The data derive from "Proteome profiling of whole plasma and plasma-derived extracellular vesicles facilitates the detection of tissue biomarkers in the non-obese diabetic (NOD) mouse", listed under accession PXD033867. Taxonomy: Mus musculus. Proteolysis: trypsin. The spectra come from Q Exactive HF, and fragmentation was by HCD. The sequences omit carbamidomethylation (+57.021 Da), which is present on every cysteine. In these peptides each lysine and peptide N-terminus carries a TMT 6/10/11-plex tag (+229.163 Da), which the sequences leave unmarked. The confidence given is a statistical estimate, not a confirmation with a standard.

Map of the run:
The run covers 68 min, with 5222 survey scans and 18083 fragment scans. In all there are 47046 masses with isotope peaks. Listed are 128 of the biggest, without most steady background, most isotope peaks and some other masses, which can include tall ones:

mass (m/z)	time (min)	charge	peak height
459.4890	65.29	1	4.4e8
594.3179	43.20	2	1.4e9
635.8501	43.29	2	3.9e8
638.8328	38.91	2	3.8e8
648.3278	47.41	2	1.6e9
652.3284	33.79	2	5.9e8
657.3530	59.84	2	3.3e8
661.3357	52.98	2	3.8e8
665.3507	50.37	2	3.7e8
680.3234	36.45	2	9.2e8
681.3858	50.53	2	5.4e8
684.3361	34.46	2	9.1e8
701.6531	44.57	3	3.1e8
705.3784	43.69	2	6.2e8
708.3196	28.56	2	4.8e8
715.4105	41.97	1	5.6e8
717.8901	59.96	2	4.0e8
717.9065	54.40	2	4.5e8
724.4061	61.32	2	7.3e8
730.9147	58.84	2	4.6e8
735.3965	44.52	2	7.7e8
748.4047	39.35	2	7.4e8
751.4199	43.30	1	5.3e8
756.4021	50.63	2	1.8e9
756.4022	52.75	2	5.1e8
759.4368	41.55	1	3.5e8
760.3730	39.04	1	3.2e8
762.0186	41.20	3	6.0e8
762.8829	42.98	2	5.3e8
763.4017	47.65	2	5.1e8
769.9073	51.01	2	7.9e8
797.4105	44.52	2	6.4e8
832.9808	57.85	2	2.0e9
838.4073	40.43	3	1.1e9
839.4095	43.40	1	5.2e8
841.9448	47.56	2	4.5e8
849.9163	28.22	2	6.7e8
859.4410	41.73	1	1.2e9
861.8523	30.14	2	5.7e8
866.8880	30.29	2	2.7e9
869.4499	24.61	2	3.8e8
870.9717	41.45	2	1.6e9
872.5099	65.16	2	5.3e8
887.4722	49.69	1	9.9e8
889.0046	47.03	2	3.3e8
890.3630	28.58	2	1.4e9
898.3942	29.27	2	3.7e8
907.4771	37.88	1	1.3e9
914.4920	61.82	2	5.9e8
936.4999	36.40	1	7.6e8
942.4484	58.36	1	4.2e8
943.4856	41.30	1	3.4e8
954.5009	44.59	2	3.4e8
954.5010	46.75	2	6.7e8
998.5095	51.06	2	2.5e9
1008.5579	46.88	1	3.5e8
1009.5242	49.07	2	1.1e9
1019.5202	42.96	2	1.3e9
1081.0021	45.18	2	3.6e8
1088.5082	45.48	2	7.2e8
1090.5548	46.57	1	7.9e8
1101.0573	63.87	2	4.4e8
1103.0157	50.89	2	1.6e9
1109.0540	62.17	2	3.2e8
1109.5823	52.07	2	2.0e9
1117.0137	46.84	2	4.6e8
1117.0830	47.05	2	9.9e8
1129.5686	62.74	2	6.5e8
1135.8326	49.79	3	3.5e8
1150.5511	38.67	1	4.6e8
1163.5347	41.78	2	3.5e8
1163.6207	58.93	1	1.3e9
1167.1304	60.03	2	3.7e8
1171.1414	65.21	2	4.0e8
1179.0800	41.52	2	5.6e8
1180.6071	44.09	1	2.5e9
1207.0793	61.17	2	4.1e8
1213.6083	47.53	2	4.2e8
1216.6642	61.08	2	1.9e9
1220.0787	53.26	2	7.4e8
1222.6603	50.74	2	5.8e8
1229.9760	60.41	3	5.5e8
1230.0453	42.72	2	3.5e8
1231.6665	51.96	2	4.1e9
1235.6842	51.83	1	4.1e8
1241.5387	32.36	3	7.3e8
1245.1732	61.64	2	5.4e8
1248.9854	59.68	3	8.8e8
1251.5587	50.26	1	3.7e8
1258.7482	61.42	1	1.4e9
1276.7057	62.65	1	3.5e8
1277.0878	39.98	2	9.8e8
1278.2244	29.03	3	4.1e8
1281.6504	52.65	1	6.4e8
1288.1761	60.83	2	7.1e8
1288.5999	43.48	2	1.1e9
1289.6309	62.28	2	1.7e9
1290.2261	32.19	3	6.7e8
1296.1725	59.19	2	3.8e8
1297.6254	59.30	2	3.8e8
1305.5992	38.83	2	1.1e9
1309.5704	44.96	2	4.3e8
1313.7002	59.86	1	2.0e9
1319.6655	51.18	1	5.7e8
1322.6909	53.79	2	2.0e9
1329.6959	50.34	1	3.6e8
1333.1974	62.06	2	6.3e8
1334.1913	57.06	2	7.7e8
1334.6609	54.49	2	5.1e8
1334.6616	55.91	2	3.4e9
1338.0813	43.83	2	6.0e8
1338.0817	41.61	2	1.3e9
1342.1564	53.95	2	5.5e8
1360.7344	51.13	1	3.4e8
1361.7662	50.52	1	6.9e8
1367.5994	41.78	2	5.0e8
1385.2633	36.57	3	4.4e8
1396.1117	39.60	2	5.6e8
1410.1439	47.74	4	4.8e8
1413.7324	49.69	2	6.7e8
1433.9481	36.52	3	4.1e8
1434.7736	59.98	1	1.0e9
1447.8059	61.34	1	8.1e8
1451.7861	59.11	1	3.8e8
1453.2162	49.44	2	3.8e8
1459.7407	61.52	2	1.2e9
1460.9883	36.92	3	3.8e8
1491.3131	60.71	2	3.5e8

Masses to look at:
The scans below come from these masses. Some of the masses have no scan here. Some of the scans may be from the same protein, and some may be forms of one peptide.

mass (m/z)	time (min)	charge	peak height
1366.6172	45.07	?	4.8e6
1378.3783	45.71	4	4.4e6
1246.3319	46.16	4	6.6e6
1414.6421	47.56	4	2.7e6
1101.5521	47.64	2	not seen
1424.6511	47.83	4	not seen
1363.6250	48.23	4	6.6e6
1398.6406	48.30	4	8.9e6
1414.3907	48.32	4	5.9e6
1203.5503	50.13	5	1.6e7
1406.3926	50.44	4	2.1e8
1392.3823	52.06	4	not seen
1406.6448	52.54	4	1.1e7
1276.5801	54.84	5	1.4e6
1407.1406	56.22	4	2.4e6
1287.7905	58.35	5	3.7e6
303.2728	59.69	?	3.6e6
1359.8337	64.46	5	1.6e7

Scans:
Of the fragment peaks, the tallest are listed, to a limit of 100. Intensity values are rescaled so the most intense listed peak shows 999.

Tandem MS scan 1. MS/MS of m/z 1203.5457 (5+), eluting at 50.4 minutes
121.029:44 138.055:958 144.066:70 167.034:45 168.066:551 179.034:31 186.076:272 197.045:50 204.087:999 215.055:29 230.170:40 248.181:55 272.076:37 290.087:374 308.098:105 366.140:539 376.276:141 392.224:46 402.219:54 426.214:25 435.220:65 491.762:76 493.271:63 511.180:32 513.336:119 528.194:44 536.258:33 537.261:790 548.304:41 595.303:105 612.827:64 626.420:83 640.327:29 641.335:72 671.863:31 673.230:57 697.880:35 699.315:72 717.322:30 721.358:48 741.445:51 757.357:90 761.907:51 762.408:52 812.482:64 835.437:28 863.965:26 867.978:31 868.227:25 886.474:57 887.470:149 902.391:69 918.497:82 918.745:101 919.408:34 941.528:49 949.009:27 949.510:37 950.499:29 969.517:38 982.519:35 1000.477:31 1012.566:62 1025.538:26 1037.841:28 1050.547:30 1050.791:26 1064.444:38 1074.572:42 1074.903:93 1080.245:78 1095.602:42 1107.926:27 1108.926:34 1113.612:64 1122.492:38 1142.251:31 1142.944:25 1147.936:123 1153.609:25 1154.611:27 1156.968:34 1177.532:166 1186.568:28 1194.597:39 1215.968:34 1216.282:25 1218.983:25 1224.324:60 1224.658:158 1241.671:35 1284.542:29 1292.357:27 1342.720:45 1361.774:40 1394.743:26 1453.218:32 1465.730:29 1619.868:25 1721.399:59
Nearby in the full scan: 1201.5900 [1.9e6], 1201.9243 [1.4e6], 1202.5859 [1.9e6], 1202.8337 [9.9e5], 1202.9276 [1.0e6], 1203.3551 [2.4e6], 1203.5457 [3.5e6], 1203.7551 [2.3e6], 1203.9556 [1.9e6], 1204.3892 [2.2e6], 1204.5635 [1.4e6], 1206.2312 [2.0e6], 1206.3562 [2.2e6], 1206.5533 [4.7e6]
Proposed peptide: GDTHTQILEGLQFNLTQTAEADIHK plus an N-glycan near 2774 Da; its composition is open, taking the precursor as the M+1 isotope peak
ID confidence: probable
Peak identities: {"HexNAc fragment oxonium": 138.06, "HexNAc fragment oxonium": 144.07, "HexNAc-2H2O oxonium": 168.07, "HexNAc-H2O oxonium": 186.08, "HexNAc oxonium": 204.09, "intact tag": 230.17, "HexHexNAc oxonium": 366.14, "y1": 376.28, "b2": 402.22, "b6-H2O 2+": 426.21, "b6 2+": 435.22, "b7 2+": 491.76, "y2": 513.34, "Hex2HexNAc oxonium": 528.19, "b8 2+": 548.30, "b9 2+": 612.83, "y3": 626.42, "b4": 640.33, "b10 2+": 641.34, "y10 2+": 671.86, "b11 2+": 697.88, "y4": 741.45, "b12 2+": 761.91, "b12 2+ 13C": 762.41, "y5": 812.48, "b13 2+": 835.44, "y6": 941.53, "b15 2+": 949.01, "b15 2+ 13C": 949.51, "b7": 982.52, "y7": 1012.57, "Y0 3+": 1080.25, "b8": 1095.60, "y8": 1113.61, "Y1 3+": 1147.94, "y9": 1241.67, "y10": 1342.72, "b11": 1394.74, "Y0 2+": 1619.87, "Y1 2+": 1721.40}

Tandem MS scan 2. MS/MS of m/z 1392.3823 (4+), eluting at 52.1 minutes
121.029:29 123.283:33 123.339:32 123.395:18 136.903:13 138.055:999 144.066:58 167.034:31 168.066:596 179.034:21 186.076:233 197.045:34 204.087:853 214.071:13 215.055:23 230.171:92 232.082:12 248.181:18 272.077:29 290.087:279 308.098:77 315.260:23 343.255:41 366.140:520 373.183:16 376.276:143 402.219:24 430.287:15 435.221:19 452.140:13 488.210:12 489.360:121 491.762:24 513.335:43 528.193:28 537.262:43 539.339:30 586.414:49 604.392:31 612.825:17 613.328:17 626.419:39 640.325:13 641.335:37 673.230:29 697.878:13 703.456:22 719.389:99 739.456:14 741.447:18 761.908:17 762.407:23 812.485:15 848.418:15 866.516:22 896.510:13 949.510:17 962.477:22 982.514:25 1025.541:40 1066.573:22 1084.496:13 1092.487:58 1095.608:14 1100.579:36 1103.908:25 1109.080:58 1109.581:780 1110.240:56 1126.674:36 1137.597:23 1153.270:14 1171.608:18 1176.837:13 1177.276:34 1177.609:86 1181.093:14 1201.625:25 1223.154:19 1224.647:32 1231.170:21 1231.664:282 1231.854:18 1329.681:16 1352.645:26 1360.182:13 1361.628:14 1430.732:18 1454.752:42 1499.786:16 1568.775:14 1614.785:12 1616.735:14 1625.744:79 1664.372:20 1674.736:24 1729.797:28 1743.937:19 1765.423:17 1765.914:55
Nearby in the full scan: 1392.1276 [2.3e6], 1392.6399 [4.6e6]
Proposed peptide: no peptide assigned

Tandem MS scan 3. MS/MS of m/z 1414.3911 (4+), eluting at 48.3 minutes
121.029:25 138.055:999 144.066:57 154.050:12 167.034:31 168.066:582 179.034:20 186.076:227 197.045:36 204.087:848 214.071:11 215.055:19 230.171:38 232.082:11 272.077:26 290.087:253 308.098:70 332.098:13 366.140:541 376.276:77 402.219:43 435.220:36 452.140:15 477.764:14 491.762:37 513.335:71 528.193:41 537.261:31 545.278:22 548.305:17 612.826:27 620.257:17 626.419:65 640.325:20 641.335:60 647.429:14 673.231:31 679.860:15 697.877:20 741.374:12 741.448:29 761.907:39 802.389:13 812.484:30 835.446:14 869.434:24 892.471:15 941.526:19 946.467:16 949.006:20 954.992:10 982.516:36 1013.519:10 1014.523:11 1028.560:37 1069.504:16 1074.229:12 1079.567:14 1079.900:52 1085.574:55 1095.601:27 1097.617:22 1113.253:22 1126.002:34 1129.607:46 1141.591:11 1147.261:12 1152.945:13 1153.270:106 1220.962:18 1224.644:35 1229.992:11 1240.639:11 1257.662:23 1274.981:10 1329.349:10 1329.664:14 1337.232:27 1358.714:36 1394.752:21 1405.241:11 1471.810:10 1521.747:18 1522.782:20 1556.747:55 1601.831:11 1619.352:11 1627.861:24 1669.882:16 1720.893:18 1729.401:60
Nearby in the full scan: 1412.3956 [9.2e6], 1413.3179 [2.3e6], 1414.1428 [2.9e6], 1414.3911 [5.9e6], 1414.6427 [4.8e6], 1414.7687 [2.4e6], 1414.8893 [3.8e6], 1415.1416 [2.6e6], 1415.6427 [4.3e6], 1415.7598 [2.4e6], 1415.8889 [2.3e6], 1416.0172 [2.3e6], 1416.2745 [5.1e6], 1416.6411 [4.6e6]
Proposed peptide: GDTHTQILEGLQFN(+2398.82)LTQTSEADIHK picked at isotope +1
ID confidence: probable
Peak identities: {"HexNAc fragment oxonium": 138.06, "HexNAc fragment oxonium": 144.07, "HexNAc-2H2O oxonium": 168.07, "HexNAc-H2O oxonium": 186.08, "HexNAc oxonium": 204.09, "intact tag": 230.17, "NeuGc-H2O oxonium": 290.09, "NeuGc oxonium": 308.10, "HexHexNAc oxonium": 366.14, "y1": 376.28, "b2": 402.22, "b6 2+": 435.22, "b7 2+": 491.76, "y2": 513.34, "Hex2HexNAc oxonium": 528.19, "b8 2+": 548.31, "b9 2+": 612.83, "y3": 626.42, "b4": 640.33, "b10 2+": 641.34, "y10 2+": 679.86, "b11 2+": 697.88, "b5": 741.37, "y4": 741.45, "b12 2+": 761.91, "y5": 812.48, "b13 2+": 835.45, "b6": 869.43, "b14 2+": 892.47, "y6": 941.53, "b15 2+": 949.01, "b7": 982.52, "y7": 1028.56, "Y0 3+": 1085.57, "b8": 1095.60, "y8": 1129.61, "Y1 3+": 1153.27, "Y2 3+": 1220.96, "b9": 1224.64, "y9-NH3": 1240.64, "y9": 1257.66, "Y3 3+": 1274.98, "y10": 1358.71, "b11": 1394.75, "y11": 1471.81, "Y0 2+": 1627.86, "b13": 1669.88, "Y1 2+": 1729.40}

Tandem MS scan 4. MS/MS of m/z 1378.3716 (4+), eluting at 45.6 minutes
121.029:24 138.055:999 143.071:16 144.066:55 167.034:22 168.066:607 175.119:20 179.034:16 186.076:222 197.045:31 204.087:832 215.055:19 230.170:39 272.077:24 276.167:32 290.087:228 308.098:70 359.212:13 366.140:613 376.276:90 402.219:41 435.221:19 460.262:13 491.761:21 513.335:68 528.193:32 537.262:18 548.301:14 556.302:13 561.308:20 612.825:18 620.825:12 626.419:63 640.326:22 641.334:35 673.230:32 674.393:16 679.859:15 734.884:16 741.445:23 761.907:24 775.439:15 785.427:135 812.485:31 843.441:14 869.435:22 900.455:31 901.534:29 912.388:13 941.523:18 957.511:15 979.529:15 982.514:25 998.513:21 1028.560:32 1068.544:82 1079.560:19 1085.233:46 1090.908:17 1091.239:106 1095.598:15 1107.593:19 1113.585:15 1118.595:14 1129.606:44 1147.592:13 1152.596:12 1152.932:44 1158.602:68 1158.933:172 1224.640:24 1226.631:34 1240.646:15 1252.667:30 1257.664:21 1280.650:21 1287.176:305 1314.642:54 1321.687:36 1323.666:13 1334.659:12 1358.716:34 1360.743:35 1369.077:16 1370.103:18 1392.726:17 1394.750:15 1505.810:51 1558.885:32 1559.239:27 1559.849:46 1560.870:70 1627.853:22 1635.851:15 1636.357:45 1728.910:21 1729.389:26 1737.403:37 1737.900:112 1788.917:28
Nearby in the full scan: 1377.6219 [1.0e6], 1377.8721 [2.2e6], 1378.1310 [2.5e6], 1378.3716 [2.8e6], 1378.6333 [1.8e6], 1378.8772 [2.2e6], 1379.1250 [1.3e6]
Proposed peptide: GDTHTQILEGLQFN(+2253.78)LTQTSEADIHK picked at isotope +2
ID confidence: probable
Peak identities: {"HexNAc fragment oxonium": 138.06, "HexNAc fragment oxonium": 144.07, "HexNAc-2H2O oxonium": 168.07, "HexNAc-H2O oxonium": 186.08, "HexNAc oxonium": 204.09, "intact tag": 230.17, "NeuGc-H2O oxonium": 290.09, "NeuGc oxonium": 308.10, "HexHexNAc oxonium": 366.14, "y1": 376.28, "b2": 402.22, "b6 2+": 435.22, "b7 2+": 491.76, "y2": 513.34, "Hex2HexNAc oxonium": 528.19, "b8 2+": 548.30, "y8-H2O 2+": 556.30, "b9 2+": 612.83, "y9-NH3 2+": 620.83, "y3": 626.42, "b4": 640.33, "b10 2+": 641.33, "y10 2+": 679.86, "y4": 741.45, "b12 2+": 761.91, "y5": 812.49, "b6": 869.44, "y6": 941.52, "b7": 982.51, "y7": 1028.56, "b8": 1095.60, "y8": 1129.61, "b9": 1224.64, "y9-NH3": 1240.65, "y9": 1257.66, "y10": 1358.72, "b11": 1394.75, "Y0 2+": 1627.85, "Y1 2+": 1729.39}

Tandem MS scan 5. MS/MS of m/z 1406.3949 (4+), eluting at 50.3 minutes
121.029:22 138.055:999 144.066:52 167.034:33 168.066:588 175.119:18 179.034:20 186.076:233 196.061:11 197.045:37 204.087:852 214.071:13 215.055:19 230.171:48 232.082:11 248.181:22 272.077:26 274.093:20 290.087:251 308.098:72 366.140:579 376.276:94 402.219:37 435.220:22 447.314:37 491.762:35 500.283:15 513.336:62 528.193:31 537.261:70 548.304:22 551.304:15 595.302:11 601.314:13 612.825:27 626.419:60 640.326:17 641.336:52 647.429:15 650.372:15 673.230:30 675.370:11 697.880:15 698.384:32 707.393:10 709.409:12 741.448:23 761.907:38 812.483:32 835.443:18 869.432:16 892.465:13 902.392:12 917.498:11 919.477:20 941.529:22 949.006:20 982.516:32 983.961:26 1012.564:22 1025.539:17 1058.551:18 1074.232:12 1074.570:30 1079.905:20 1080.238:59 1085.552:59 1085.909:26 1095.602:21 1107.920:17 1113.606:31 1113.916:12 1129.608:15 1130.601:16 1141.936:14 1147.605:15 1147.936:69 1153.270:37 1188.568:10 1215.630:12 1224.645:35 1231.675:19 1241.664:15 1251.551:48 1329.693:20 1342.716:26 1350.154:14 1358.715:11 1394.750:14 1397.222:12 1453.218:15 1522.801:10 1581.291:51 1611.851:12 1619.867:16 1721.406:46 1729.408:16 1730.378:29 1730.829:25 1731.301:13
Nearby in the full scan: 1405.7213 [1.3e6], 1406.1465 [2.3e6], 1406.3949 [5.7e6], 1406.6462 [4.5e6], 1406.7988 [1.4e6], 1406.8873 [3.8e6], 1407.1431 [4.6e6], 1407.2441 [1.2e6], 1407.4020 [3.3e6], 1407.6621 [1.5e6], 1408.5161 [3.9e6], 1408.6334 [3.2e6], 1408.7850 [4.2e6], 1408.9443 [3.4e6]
Proposed peptide: GDTHTQILEGLQFNLTQTAEADIHK, glycosylated (about 2384 Da of glycan, composition uncertain)
ID confidence: probable
Peak identities: {"HexNAc fragment oxonium": 138.06, "HexNAc fragment oxonium": 144.07, "HexNAc-2H2O oxonium": 168.07, "HexNAc-H2O oxonium": 186.08, "HexNAc oxonium": 204.09, "intact tag": 230.17, "NeuAc-H2O oxonium": 274.09, "HexHexNAc oxonium": 366.14, "y1": 376.28, "b2": 402.22, "b6 2+": 435.22, "b7 2+": 491.76, "y2": 513.34, "Hex2HexNAc oxonium": 528.19, "b8 2+": 548.30, "b9 2+": 612.83, "y3": 626.42, "b4": 640.33, "b10 2+": 641.34, "b11 2+": 697.88, "y4": 741.45, "b12 2+": 761.91, "y5": 812.48, "b13 2+": 835.44, "b6": 869.43, "b14 2+": 892.47, "y6": 941.53, "b15 2+": 949.01, "b7": 982.52, "y7": 1012.56, "Y0 3+": 1080.24, "b8": 1095.60, "y8": 1113.61, "Y1 3+": 1147.94, "Y2 3+": 1215.63, "b9": 1224.65, "y9": 1241.66, "y10": 1342.72, "b11": 1394.75, "b12": 1522.80, "Y0 2+": 1619.87, "Y1 2+": 1721.41}

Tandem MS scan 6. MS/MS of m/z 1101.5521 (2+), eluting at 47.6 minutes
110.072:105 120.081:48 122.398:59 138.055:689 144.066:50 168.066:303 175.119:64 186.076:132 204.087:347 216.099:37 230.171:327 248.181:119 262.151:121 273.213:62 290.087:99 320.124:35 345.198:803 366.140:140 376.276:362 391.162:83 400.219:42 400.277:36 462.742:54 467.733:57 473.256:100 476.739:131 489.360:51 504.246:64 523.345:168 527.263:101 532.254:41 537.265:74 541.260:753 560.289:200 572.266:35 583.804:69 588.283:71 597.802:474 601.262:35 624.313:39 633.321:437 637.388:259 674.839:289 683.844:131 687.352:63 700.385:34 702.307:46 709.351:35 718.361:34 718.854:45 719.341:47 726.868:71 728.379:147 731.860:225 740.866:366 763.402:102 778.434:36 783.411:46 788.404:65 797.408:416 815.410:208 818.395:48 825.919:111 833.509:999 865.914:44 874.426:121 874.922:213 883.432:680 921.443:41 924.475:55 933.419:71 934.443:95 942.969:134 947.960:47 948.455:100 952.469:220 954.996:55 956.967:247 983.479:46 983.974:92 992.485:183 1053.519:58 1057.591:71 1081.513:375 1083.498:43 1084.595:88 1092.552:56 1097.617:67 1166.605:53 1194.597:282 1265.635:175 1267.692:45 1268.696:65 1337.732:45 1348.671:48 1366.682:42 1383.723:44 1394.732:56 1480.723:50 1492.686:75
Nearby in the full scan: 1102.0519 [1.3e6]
Proposed peptide: DQSPASHEIATNLGDFAIS
ID confidence: confident
Peak identities: {"imm H": 110.07, "imm F": 120.08, "internal-QS": 216.10, "intact tag": 230.17, "internal-GDF": 320.12, "b1": 345.20, "internal-GDFA": 391.16, "internal-IATN": 400.22, "b2": 473.26, "b3": 560.29, "b9 2+": 597.80, "b10-H2O 2+": 624.31, "b10 2+": 633.32, "b11-H2O 2+": 674.84, "b11 2+": 683.84, "a5": 700.39, "b5": 728.38, "b12-H2O 2+": 731.86, "b12 2+": 740.87, "b13-H2O 2+": 788.40, "b13 2+": 797.41, "b6": 815.41, "b14 2+": 825.92, "b15-H2O 2+": 874.43, "b15-NH3 2+": 874.92, "b15 2+": 883.43, "a7": 924.48, "b16-H2O 2+": 947.96, "b16-NH3 2+": 948.46, "b7": 952.47, "b16 2+": 956.97, "b17-H2O 2+": 983.48, "b17-NH3 2+": 983.97, "b17 2+": 992.49, "a8": 1053.52, "b8": 1081.51, "p-H2O 2+": 1092.55, "a9": 1166.61, "b9": 1194.60, "b10": 1265.64, "b11-H2O": 1348.67, "b11": 1366.68, "b12": 1480.72}

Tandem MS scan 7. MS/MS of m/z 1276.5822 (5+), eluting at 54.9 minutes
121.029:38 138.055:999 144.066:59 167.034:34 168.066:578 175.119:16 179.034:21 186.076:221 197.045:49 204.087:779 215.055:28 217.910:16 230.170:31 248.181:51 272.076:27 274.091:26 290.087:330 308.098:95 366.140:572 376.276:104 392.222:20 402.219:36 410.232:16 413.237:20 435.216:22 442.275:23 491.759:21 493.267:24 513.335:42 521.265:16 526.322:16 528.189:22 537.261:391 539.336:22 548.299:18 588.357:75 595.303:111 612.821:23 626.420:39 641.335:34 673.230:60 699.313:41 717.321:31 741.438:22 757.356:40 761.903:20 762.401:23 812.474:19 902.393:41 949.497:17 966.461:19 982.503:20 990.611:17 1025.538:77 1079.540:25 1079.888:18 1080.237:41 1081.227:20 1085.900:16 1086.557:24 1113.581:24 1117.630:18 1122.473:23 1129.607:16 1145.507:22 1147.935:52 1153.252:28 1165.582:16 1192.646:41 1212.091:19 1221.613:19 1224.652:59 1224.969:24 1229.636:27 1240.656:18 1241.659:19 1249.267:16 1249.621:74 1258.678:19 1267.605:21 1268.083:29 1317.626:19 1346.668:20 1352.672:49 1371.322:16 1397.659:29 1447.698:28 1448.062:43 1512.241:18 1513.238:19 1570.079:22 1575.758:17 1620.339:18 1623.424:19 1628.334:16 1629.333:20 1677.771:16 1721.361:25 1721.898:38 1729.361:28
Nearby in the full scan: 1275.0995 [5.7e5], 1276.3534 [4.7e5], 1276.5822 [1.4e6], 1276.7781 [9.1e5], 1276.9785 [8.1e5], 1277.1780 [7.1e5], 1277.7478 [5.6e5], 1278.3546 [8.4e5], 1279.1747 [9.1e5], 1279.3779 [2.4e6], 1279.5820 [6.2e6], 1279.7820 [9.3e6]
Proposed peptide: GDTHTQILEGLQFNLTQTAEADIHK, glycosylated (about 3139 Da of glycan, composition uncertain), taking the precursor as the M+1 isotope peak
ID confidence: probable
Peak identities: {"HexNAc fragment oxonium": 138.06, "HexNAc fragment oxonium": 144.07, "HexNAc-2H2O oxonium": 168.07, "HexNAc-H2O oxonium": 186.08, "HexNAc oxonium": 204.09, "intact tag": 230.17, "NeuAc-H2O oxonium": 274.09, "HexHexNAc oxonium": 366.14, "y1": 376.28, "b2": 402.22, "internal-ILEG": 413.24, "b6 2+": 435.22, "b7 2+": 491.76, "y2": 513.34, "Hex2HexNAc oxonium": 528.19, "b8 2+": 548.30, "b9 2+": 612.82, "y3": 626.42, "b10 2+": 641.34, "y4": 741.44, "b12 2+": 761.90, "b12 2+ 13C": 762.40, "y5": 812.47, "b7": 982.50, "Y0 3+": 1080.24, "Y1 3+": 1147.94, "b9": 1224.65, "b21-H2O 2+": 1240.66, "y9": 1241.66, "b21 2+": 1249.62}

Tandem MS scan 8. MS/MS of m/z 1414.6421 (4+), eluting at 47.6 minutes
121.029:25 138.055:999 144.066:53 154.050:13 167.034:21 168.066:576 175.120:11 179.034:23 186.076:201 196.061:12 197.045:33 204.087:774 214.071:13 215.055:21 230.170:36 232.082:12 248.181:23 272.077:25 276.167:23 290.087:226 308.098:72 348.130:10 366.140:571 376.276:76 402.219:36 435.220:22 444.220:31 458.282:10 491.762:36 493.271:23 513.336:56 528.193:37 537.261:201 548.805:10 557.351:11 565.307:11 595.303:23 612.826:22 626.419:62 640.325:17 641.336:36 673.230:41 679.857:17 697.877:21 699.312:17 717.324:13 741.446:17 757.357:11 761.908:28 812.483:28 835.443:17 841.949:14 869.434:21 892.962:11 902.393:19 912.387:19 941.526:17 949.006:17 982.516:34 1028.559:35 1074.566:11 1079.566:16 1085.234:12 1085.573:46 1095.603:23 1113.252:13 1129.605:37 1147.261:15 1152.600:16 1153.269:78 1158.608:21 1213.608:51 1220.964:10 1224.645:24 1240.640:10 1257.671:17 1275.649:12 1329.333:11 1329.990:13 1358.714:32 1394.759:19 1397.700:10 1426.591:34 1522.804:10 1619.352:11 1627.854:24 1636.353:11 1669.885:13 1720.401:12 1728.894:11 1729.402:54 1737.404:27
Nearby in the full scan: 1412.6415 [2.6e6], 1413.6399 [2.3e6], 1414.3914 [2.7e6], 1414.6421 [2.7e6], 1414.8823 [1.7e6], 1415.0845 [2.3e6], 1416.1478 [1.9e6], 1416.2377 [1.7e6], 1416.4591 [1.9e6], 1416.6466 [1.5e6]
Proposed peptide: GDTHTQILEGLQFN(+2398.82)LTQTSEADIHK picked at isotope +2
ID confidence: probable
Peak identities: {"HexNAc fragment oxonium": 138.06, "HexNAc fragment oxonium": 144.07, "HexNAc-2H2O oxonium": 168.07, "HexNAc-H2O oxonium": 186.08, "HexNAc oxonium": 204.09, "intact tag": 230.17, "NeuGc-H2O oxonium": 290.09, "NeuGc oxonium": 308.10, "HexHexNAc oxonium": 366.14, "y1": 376.28, "b2": 402.22, "b6 2+": 435.22, "b7 2+": 491.76, "y2": 513.34, "Hex2HexNAc oxonium": 528.19, "y8 2+": 565.31, "b9 2+": 612.83, "y3": 626.42, "b4": 640.33, "b10 2+": 641.34, "y10 2+": 679.86, "b11 2+": 697.88, "y4": 741.45, "b12 2+": 761.91, "y5": 812.48, "b13 2+": 835.44, "b6": 869.43, "y6": 941.53, "b15 2+": 949.01, "b7": 982.52, "y7": 1028.56, "Y0 3+": 1085.57, "b8": 1095.60, "y8": 1129.61, "Y1 3+": 1153.27, "b20-NH3 2+": 1213.61, "Y2 3+": 1220.96, "b9": 1224.65, "y9-NH3": 1240.64, "y9": 1257.67, "y10": 1358.71, "b11": 1394.76, "b12": 1522.80, "Y0 2+": 1627.85, "b13": 1669.89, "Y1 2+": 1729.40}

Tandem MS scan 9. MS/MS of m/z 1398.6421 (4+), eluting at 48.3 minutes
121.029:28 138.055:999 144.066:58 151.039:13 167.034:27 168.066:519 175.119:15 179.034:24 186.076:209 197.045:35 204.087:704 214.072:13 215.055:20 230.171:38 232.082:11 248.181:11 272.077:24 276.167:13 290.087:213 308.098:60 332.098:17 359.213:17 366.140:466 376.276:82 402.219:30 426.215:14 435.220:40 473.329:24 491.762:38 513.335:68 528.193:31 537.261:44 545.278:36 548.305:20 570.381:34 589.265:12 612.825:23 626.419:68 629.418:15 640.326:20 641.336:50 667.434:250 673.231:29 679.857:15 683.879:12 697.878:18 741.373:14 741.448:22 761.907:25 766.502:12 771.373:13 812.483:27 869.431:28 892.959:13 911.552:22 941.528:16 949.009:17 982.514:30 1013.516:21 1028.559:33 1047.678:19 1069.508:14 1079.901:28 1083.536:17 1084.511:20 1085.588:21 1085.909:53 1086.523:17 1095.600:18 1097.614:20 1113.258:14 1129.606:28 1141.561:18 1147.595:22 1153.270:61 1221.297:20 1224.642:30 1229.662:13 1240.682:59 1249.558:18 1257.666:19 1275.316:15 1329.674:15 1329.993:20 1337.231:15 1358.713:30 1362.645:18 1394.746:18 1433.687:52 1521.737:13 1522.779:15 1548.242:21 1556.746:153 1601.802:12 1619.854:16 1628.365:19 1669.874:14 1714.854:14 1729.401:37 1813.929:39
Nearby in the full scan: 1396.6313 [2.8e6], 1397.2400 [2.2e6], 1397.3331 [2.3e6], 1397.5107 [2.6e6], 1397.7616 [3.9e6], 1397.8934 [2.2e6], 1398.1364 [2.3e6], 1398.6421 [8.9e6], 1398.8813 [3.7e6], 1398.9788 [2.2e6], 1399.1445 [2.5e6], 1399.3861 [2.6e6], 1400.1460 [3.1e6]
Proposed peptide: none found

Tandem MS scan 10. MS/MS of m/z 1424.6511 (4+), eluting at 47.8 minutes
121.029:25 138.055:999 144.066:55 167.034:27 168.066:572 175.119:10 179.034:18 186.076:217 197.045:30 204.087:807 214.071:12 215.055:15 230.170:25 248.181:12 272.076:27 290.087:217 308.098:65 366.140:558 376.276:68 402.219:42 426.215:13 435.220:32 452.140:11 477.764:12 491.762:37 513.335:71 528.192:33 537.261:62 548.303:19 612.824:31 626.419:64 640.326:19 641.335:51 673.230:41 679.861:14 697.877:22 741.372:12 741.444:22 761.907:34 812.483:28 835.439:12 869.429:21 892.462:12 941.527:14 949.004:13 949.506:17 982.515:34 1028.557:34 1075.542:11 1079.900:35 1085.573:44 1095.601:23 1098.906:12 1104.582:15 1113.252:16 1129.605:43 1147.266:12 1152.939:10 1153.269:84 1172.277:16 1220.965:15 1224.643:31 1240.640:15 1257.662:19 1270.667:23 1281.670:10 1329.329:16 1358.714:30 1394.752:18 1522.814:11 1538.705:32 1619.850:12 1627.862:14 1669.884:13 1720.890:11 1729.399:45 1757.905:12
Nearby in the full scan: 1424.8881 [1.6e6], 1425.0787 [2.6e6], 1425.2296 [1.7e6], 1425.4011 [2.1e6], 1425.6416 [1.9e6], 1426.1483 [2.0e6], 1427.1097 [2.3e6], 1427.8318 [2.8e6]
Proposed peptide: GDTHTQILEGLQFN(+2439.84)LTQTSEADIHK picked at isotope +1
ID confidence: probable
Peak identities: {"HexNAc fragment oxonium": 138.06, "HexNAc fragment oxonium": 144.07, "HexNAc-2H2O oxonium": 168.07, "HexNAc-H2O oxonium": 186.08, "HexNAc oxonium": 204.09, "intact tag": 230.17, "NeuGc-H2O oxonium": 290.09, "NeuGc oxonium": 308.10, "HexHexNAc oxonium": 366.14, "y1": 376.28, "b2": 402.22, "b6-H2O 2+": 426.22, "b6 2+": 435.22, "b7 2+": 491.76, "y2": 513.34, "Hex2HexNAc oxonium": 528.19, "b8 2+": 548.30, "b9 2+": 612.82, "y3": 626.42, "b4": 640.33, "b10 2+": 641.34, "y10 2+": 679.86, "b11 2+": 697.88, "b5": 741.37, "y4": 741.44, "b12 2+": 761.91, "y5": 812.48, "b13 2+": 835.44, "b6": 869.43, "b14 2+": 892.46, "y6": 941.53, "b15 2+": 949.00, "b15 2+ 13C": 949.51, "b7": 982.52, "y7": 1028.56, "Y0 3+": 1085.57, "b8": 1095.60, "y8": 1129.61, "Y1 3+": 1153.27, "Y2 3+": 1220.97, "b9": 1224.64, "y9-NH3": 1240.64, "y9": 1257.66, "b10": 1281.67, "y10": 1358.71, "b11": 1394.75, "b12": 1522.81, "Y0 2+": 1627.86, "b13": 1669.88, "Y1 2+": 1729.40}

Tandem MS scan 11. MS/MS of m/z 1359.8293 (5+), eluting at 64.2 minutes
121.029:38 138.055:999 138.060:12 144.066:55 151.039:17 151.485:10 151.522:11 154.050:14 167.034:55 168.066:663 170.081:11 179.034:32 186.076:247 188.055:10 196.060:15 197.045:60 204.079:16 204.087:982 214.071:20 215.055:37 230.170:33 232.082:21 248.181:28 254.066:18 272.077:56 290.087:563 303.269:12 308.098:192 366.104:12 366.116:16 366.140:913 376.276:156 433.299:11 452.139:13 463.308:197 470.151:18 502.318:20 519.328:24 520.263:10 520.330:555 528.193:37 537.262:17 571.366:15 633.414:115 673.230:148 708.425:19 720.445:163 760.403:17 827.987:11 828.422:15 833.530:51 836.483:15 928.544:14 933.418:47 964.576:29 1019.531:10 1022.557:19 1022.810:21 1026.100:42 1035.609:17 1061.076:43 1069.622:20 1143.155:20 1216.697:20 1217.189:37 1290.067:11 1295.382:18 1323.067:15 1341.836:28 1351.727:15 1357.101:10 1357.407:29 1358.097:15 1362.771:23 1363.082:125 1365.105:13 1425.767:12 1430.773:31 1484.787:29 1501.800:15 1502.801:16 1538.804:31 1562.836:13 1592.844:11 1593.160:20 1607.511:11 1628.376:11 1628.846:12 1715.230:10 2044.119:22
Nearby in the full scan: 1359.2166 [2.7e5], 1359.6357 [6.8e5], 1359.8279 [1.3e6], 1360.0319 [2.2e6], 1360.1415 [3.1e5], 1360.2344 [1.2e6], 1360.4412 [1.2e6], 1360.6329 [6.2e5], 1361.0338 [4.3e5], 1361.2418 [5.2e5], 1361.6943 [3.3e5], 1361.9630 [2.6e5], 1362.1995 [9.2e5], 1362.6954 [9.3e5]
Proposed peptide: LYRELVHQSN(+2705.91)TSNIFFSPVSIATAFAMLSLGSK picked at isotope +2
ID confidence: probable
Peak identities: {"HexNAc fragment oxonium": 138.06, "HexNAc fragment oxonium": 144.07, "HexNAc-2H2O oxonium": 168.07, "HexNAc-H2O oxonium": 186.08, "HexNAc oxonium": 204.09, "intact tag": 230.17, "NeuGc-H2O oxonium": 290.09, "NeuGc oxonium": 308.10, "HexHexNAc oxonium": 366.14, "y1": 376.28, "y2": 463.31, "y3-H2O": 502.32, "y3": 520.33, "Hex2HexNAc oxonium": 528.19, "y4": 633.41, "y5": 720.45, "y6": 833.53, "y7": 964.58, "Y0 4+": 1022.56, "Y0 4+ 13C": 1022.81, "y8": 1035.61, "Y0 3+": 1363.08, "Y1 3+": 1430.77, "Y0 2+": 2044.12}

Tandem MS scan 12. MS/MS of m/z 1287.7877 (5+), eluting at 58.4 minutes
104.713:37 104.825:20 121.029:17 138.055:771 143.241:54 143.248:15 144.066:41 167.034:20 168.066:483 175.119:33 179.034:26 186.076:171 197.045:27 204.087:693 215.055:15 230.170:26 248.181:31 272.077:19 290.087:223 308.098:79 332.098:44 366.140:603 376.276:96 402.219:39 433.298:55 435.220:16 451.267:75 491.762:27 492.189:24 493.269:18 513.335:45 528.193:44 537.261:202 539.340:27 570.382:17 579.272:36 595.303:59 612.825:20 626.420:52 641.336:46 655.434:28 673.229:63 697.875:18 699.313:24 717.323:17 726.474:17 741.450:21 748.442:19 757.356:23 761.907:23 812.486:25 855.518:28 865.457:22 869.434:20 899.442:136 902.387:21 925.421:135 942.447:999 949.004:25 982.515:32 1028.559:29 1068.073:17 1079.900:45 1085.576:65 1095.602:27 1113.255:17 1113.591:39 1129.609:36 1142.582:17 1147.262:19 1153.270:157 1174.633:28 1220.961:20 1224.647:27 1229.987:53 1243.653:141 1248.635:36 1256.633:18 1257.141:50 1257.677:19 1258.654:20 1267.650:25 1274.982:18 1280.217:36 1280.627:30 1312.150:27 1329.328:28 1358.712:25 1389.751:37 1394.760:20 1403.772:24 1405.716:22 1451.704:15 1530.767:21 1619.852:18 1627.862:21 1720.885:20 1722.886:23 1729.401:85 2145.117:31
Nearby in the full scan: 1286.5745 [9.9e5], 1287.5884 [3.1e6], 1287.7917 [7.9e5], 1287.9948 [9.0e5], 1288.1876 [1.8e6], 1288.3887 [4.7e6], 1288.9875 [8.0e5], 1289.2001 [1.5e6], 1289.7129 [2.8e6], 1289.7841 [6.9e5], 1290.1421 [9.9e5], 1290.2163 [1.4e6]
Proposed peptide: unidentified

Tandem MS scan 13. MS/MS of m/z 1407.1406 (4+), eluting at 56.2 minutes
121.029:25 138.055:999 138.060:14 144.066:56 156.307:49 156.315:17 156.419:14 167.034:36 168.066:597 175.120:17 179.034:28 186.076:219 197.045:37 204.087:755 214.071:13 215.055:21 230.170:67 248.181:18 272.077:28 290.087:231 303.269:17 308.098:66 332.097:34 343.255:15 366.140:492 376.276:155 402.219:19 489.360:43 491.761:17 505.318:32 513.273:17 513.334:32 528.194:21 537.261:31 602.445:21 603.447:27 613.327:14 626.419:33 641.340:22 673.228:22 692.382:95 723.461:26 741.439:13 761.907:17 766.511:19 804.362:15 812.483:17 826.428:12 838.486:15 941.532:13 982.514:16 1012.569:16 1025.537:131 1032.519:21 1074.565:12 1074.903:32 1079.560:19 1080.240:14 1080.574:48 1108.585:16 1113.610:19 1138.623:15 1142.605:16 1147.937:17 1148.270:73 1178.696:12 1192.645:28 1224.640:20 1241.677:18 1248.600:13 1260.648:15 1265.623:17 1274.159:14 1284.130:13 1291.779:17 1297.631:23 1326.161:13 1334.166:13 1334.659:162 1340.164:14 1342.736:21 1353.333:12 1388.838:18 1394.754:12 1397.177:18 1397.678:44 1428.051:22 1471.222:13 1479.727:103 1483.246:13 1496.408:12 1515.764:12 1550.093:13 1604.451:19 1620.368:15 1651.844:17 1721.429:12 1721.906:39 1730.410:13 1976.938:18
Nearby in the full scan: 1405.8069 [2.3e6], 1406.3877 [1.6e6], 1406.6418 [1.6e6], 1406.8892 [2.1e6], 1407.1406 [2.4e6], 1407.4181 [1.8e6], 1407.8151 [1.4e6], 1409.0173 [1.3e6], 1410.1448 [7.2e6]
Proposed peptide: GDTHTQILEGLQFNLTQTAEADIHK plus an N-glycan near 2385 Da; its composition is open, taking the precursor as the M+2 isotope peak
ID confidence: probable
Peak identities: {"HexNAc fragment oxonium": 138.06, "HexNAc fragment oxonium": 144.07, "HexNAc-2H2O oxonium": 168.07, "HexNAc-H2O oxonium": 186.08, "HexNAc oxonium": 204.09, "intact tag": 230.17, "HexHexNAc oxonium": 366.14, "y1": 376.28, "b2": 402.22, "b7 2+": 491.76, "y2": 513.33, "Hex2HexNAc oxonium": 528.19, "y3": 626.42, "b10 2+": 641.34, "y4": 741.44, "b12 2+": 761.91, "y5": 812.48, "b13-H2O 2+": 826.43, "y6": 941.53, "b7": 982.51, "y7": 1012.57, "Y0 3+": 1080.24, "Y0 3+ 13C": 1080.57, "y8": 1113.61, "Y1 3+": 1147.94, "b9": 1224.64, "y9": 1241.68, "b11": 1394.75}

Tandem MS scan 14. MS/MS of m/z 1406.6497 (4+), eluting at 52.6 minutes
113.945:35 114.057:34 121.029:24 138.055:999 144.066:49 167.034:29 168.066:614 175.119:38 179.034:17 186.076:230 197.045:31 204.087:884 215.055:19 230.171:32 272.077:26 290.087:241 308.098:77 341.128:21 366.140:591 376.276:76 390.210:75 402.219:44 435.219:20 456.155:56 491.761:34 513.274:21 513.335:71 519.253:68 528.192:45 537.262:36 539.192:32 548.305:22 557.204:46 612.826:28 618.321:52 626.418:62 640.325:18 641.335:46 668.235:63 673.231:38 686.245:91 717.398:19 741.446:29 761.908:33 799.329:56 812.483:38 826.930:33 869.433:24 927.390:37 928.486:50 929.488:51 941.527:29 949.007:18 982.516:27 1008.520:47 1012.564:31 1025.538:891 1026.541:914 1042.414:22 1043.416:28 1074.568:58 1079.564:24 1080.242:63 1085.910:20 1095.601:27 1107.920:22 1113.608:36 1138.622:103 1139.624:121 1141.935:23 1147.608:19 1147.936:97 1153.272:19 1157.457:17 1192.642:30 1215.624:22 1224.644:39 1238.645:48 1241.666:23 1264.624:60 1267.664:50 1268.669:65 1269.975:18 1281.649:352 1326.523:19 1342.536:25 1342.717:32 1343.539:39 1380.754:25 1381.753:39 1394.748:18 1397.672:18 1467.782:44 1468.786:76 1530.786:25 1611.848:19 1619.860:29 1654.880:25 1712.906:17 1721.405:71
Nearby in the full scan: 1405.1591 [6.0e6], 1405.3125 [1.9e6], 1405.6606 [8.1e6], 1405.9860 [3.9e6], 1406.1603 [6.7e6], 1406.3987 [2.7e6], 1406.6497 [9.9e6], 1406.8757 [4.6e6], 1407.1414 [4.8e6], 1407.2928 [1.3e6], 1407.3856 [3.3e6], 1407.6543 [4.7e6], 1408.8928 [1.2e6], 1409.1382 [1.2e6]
Proposed peptide: GDTHTQILEGLQFNLTQTAEADIHK carrying about 2385 Da of N-glycan of unsettled composition
ID confidence: probable
Peak identities: {"HexNAc fragment oxonium": 138.06, "HexNAc fragment oxonium": 144.07, "HexNAc-2H2O oxonium": 168.07, "HexNAc-H2O oxonium": 186.08, "HexNAc oxonium": 204.09, "intact tag": 230.17, "HexHexNAc oxonium": 366.14, "y1": 376.28, "b2": 402.22, "b6 2+": 435.22, "b7 2+": 491.76, "y2": 513.34, "Hex2HexNAc oxonium": 528.19, "b8 2+": 548.31, "b9 2+": 612.83, "y3": 626.42, "b4": 640.33, "b10 2+": 641.34, "y4": 741.45, "b12 2+": 761.91, "y5": 812.48, "b13-NH3 2+": 826.93, "b6": 869.43, "y6": 941.53, "b15 2+": 949.01, "b7": 982.52, "y7": 1012.56, "Y0 3+": 1080.24, "b8": 1095.60, "y8": 1113.61, "Y1 3+": 1147.94, "Y2 3+": 1215.62, "b9": 1224.64, "y9": 1241.67, "y10": 1342.72, "b11": 1394.75, "Y0 2+": 1619.86, "Y1 2+": 1721.41}

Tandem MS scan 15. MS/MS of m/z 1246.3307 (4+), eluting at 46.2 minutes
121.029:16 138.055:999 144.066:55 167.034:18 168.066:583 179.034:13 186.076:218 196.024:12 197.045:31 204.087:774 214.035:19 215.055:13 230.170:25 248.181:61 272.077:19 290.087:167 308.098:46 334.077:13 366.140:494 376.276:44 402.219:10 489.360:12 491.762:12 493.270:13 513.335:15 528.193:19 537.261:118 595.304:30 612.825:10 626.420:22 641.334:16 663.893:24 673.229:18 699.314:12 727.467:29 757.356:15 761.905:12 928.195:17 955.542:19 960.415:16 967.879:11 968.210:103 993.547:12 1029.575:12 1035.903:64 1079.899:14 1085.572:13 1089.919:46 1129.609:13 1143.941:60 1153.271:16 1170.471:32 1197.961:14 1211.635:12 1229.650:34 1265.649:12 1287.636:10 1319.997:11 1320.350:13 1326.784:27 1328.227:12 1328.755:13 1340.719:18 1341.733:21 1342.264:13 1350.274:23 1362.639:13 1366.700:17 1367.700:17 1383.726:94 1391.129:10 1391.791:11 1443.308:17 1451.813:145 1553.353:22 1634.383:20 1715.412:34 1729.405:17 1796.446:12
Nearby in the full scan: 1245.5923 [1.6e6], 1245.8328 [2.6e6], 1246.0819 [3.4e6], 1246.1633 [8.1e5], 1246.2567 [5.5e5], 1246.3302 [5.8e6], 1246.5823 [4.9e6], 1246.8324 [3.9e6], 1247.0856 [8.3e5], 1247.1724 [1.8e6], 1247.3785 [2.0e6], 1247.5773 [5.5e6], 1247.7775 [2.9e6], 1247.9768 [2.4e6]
Proposed peptide: GDTHTQILEGLQFN(+1726.59)LTQTSEADIHK picked at isotope +1
ID confidence: probable
Peak identities: {"HexNAc fragment oxonium": 138.06, "HexNAc fragment oxonium": 144.07, "HexNAc-2H2O oxonium": 168.07, "HexNAc-H2O oxonium": 186.08, "HexNAc oxonium": 204.09, "intact tag": 230.17, "NeuGc-H2O oxonium": 290.09, "NeuGc oxonium": 308.10, "HexHexNAc oxonium": 366.14, "y1": 376.28, "b2": 402.22, "b7 2+": 491.76, "y2": 513.34, "Hex2HexNAc oxonium": 528.19, "b9 2+": 612.83, "y3": 626.42, "b10 2+": 641.33, "b12 2+": 761.91, "Y0 3+": 1085.57, "y8": 1129.61, "Y1 3+": 1153.27, "Y1 2+": 1729.41}

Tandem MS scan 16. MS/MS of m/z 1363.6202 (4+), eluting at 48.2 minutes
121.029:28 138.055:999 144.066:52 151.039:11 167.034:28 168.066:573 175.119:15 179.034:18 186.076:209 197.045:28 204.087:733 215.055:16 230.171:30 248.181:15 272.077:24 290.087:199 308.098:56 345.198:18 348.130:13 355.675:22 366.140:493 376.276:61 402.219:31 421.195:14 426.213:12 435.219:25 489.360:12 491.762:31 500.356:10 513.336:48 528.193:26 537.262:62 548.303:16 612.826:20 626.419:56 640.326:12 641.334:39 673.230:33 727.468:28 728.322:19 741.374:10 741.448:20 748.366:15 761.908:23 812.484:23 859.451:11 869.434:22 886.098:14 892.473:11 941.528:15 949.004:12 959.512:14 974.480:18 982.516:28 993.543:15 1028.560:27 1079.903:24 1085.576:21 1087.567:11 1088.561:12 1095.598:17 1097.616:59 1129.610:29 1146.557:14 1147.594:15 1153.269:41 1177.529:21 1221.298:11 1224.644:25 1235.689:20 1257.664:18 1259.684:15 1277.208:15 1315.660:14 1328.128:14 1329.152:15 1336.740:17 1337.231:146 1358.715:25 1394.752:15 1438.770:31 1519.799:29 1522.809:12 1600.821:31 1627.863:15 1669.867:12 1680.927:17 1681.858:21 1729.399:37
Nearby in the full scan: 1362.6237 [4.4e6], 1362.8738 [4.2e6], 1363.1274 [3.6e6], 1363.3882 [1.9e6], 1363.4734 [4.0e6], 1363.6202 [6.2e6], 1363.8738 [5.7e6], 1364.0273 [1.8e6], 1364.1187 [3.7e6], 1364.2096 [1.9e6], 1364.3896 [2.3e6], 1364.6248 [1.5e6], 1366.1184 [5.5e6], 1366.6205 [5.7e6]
Proposed peptide: GDTHTQILEGLQFN(+2195.74)LTQTSEADIHK picked at isotope +1
ID confidence: probable
Peak identities: {"HexNAc fragment oxonium": 138.06, "HexNAc fragment oxonium": 144.07, "HexNAc-2H2O oxonium": 168.07, "HexNAc-H2O oxonium": 186.08, "HexNAc oxonium": 204.09, "intact tag": 230.17, "NeuGc-H2O oxonium": 290.09, "NeuGc oxonium": 308.10, "HexHexNAc oxonium": 366.14, "y1": 376.28, "b2": 402.22, "b6-H2O 2+": 426.21, "b6 2+": 435.22, "b7 2+": 491.76, "y2": 513.34, "Hex2HexNAc oxonium": 528.19, "b8 2+": 548.30, "b9 2+": 612.83, "y3": 626.42, "b4": 640.33, "b10 2+": 641.33, "b5": 741.37, "y4": 741.45, "b12 2+": 761.91, "y5": 812.48, "b6": 869.43, "y6": 941.53, "b15 2+": 949.00, "b7": 982.52, "y7": 1028.56, "Y0 3+": 1085.58, "b8": 1095.60, "y8": 1129.61, "Y1 3+": 1153.27, "b9": 1224.64, "y9": 1257.66, "y10": 1358.72, "b11": 1394.75, "b12": 1522.81, "Y0 2+": 1627.86, "b13": 1669.87, "Y1 2+": 1729.40}

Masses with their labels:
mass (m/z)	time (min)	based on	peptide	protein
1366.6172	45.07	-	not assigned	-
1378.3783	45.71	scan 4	GDTHTQILEGLQFN(+2253.78)LTQTSEADIHK picked at isotope +2	Serpina1b (or a close relative)
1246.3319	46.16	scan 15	GDTHTQILEGLQFN(+1726.59)LTQTSEADIHK picked at isotope +1	Serpina1b (or a close relative)
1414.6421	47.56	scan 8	GDTHTQILEGLQFN(+2398.82)LTQTSEADIHK picked at isotope +2	Serpina1b (or a close relative)
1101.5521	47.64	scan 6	DQSPASHEIATNLGDFAIS	Serpina1b (or a close relative)
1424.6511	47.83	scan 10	GDTHTQILEGLQFN(+2439.84)LTQTSEADIHK picked at isotope +1	Serpina1b (or a close relative)
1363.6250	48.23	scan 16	GDTHTQILEGLQFN(+2195.74)LTQTSEADIHK picked at isotope +1	Serpina1b (or a close relative)
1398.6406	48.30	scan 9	not assigned	-
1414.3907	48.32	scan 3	GDTHTQILEGLQFN(+2398.82)LTQTSEADIHK picked at isotope +1	Serpina1b (or a close relative)
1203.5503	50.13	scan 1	GDTHTQILEGLQFNLTQTAEADIHK carrying about 2774 Da of N-glycan of unsettled composition, taking the precursor as the M+1 isotope peak	a variant or close relative of Serpina1b
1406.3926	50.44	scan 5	GDTHTQILEGLQFNLTQTAEADIHK, glycosylated (about 2384 Da of glycan, composition uncertain)	a variant or close relative of Serpina1b
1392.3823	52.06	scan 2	not assigned	-
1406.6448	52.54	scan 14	GDTHTQILEGLQFNLTQTAEADIHK with an N-glycan of about 2385 Da, composition not settled	a variant or close relative of Serpina1b
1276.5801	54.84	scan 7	GDTHTQILEGLQFNLTQTAEADIHK plus an N-glycan near 3139 Da; its composition is open, taking the precursor as the M+1 isotope peak	a variant or close relative of Serpina1b
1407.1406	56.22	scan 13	GDTHTQILEGLQFNLTQTAEADIHK plus an N-glycan near 2385 Da; its composition is open, taking the precursor as the M+2 isotope peak	a variant or close relative of Serpina1b
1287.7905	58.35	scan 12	not assigned	-
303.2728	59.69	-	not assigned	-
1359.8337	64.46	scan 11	LYRELVHQSN(+2705.91)TSNIFFSPVSIATAFAMLSLGSK picked at isotope +2	Serpina1b (or a close relative)

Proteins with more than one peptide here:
- Scans 1, 3, 4, 5, 6, 7, 8, 10, 11, 13, 14, 15 and 16: 4 peptides of Alpha-1-antitrypsin 1-2 (Serpina1b, P22599) or of its close relatives.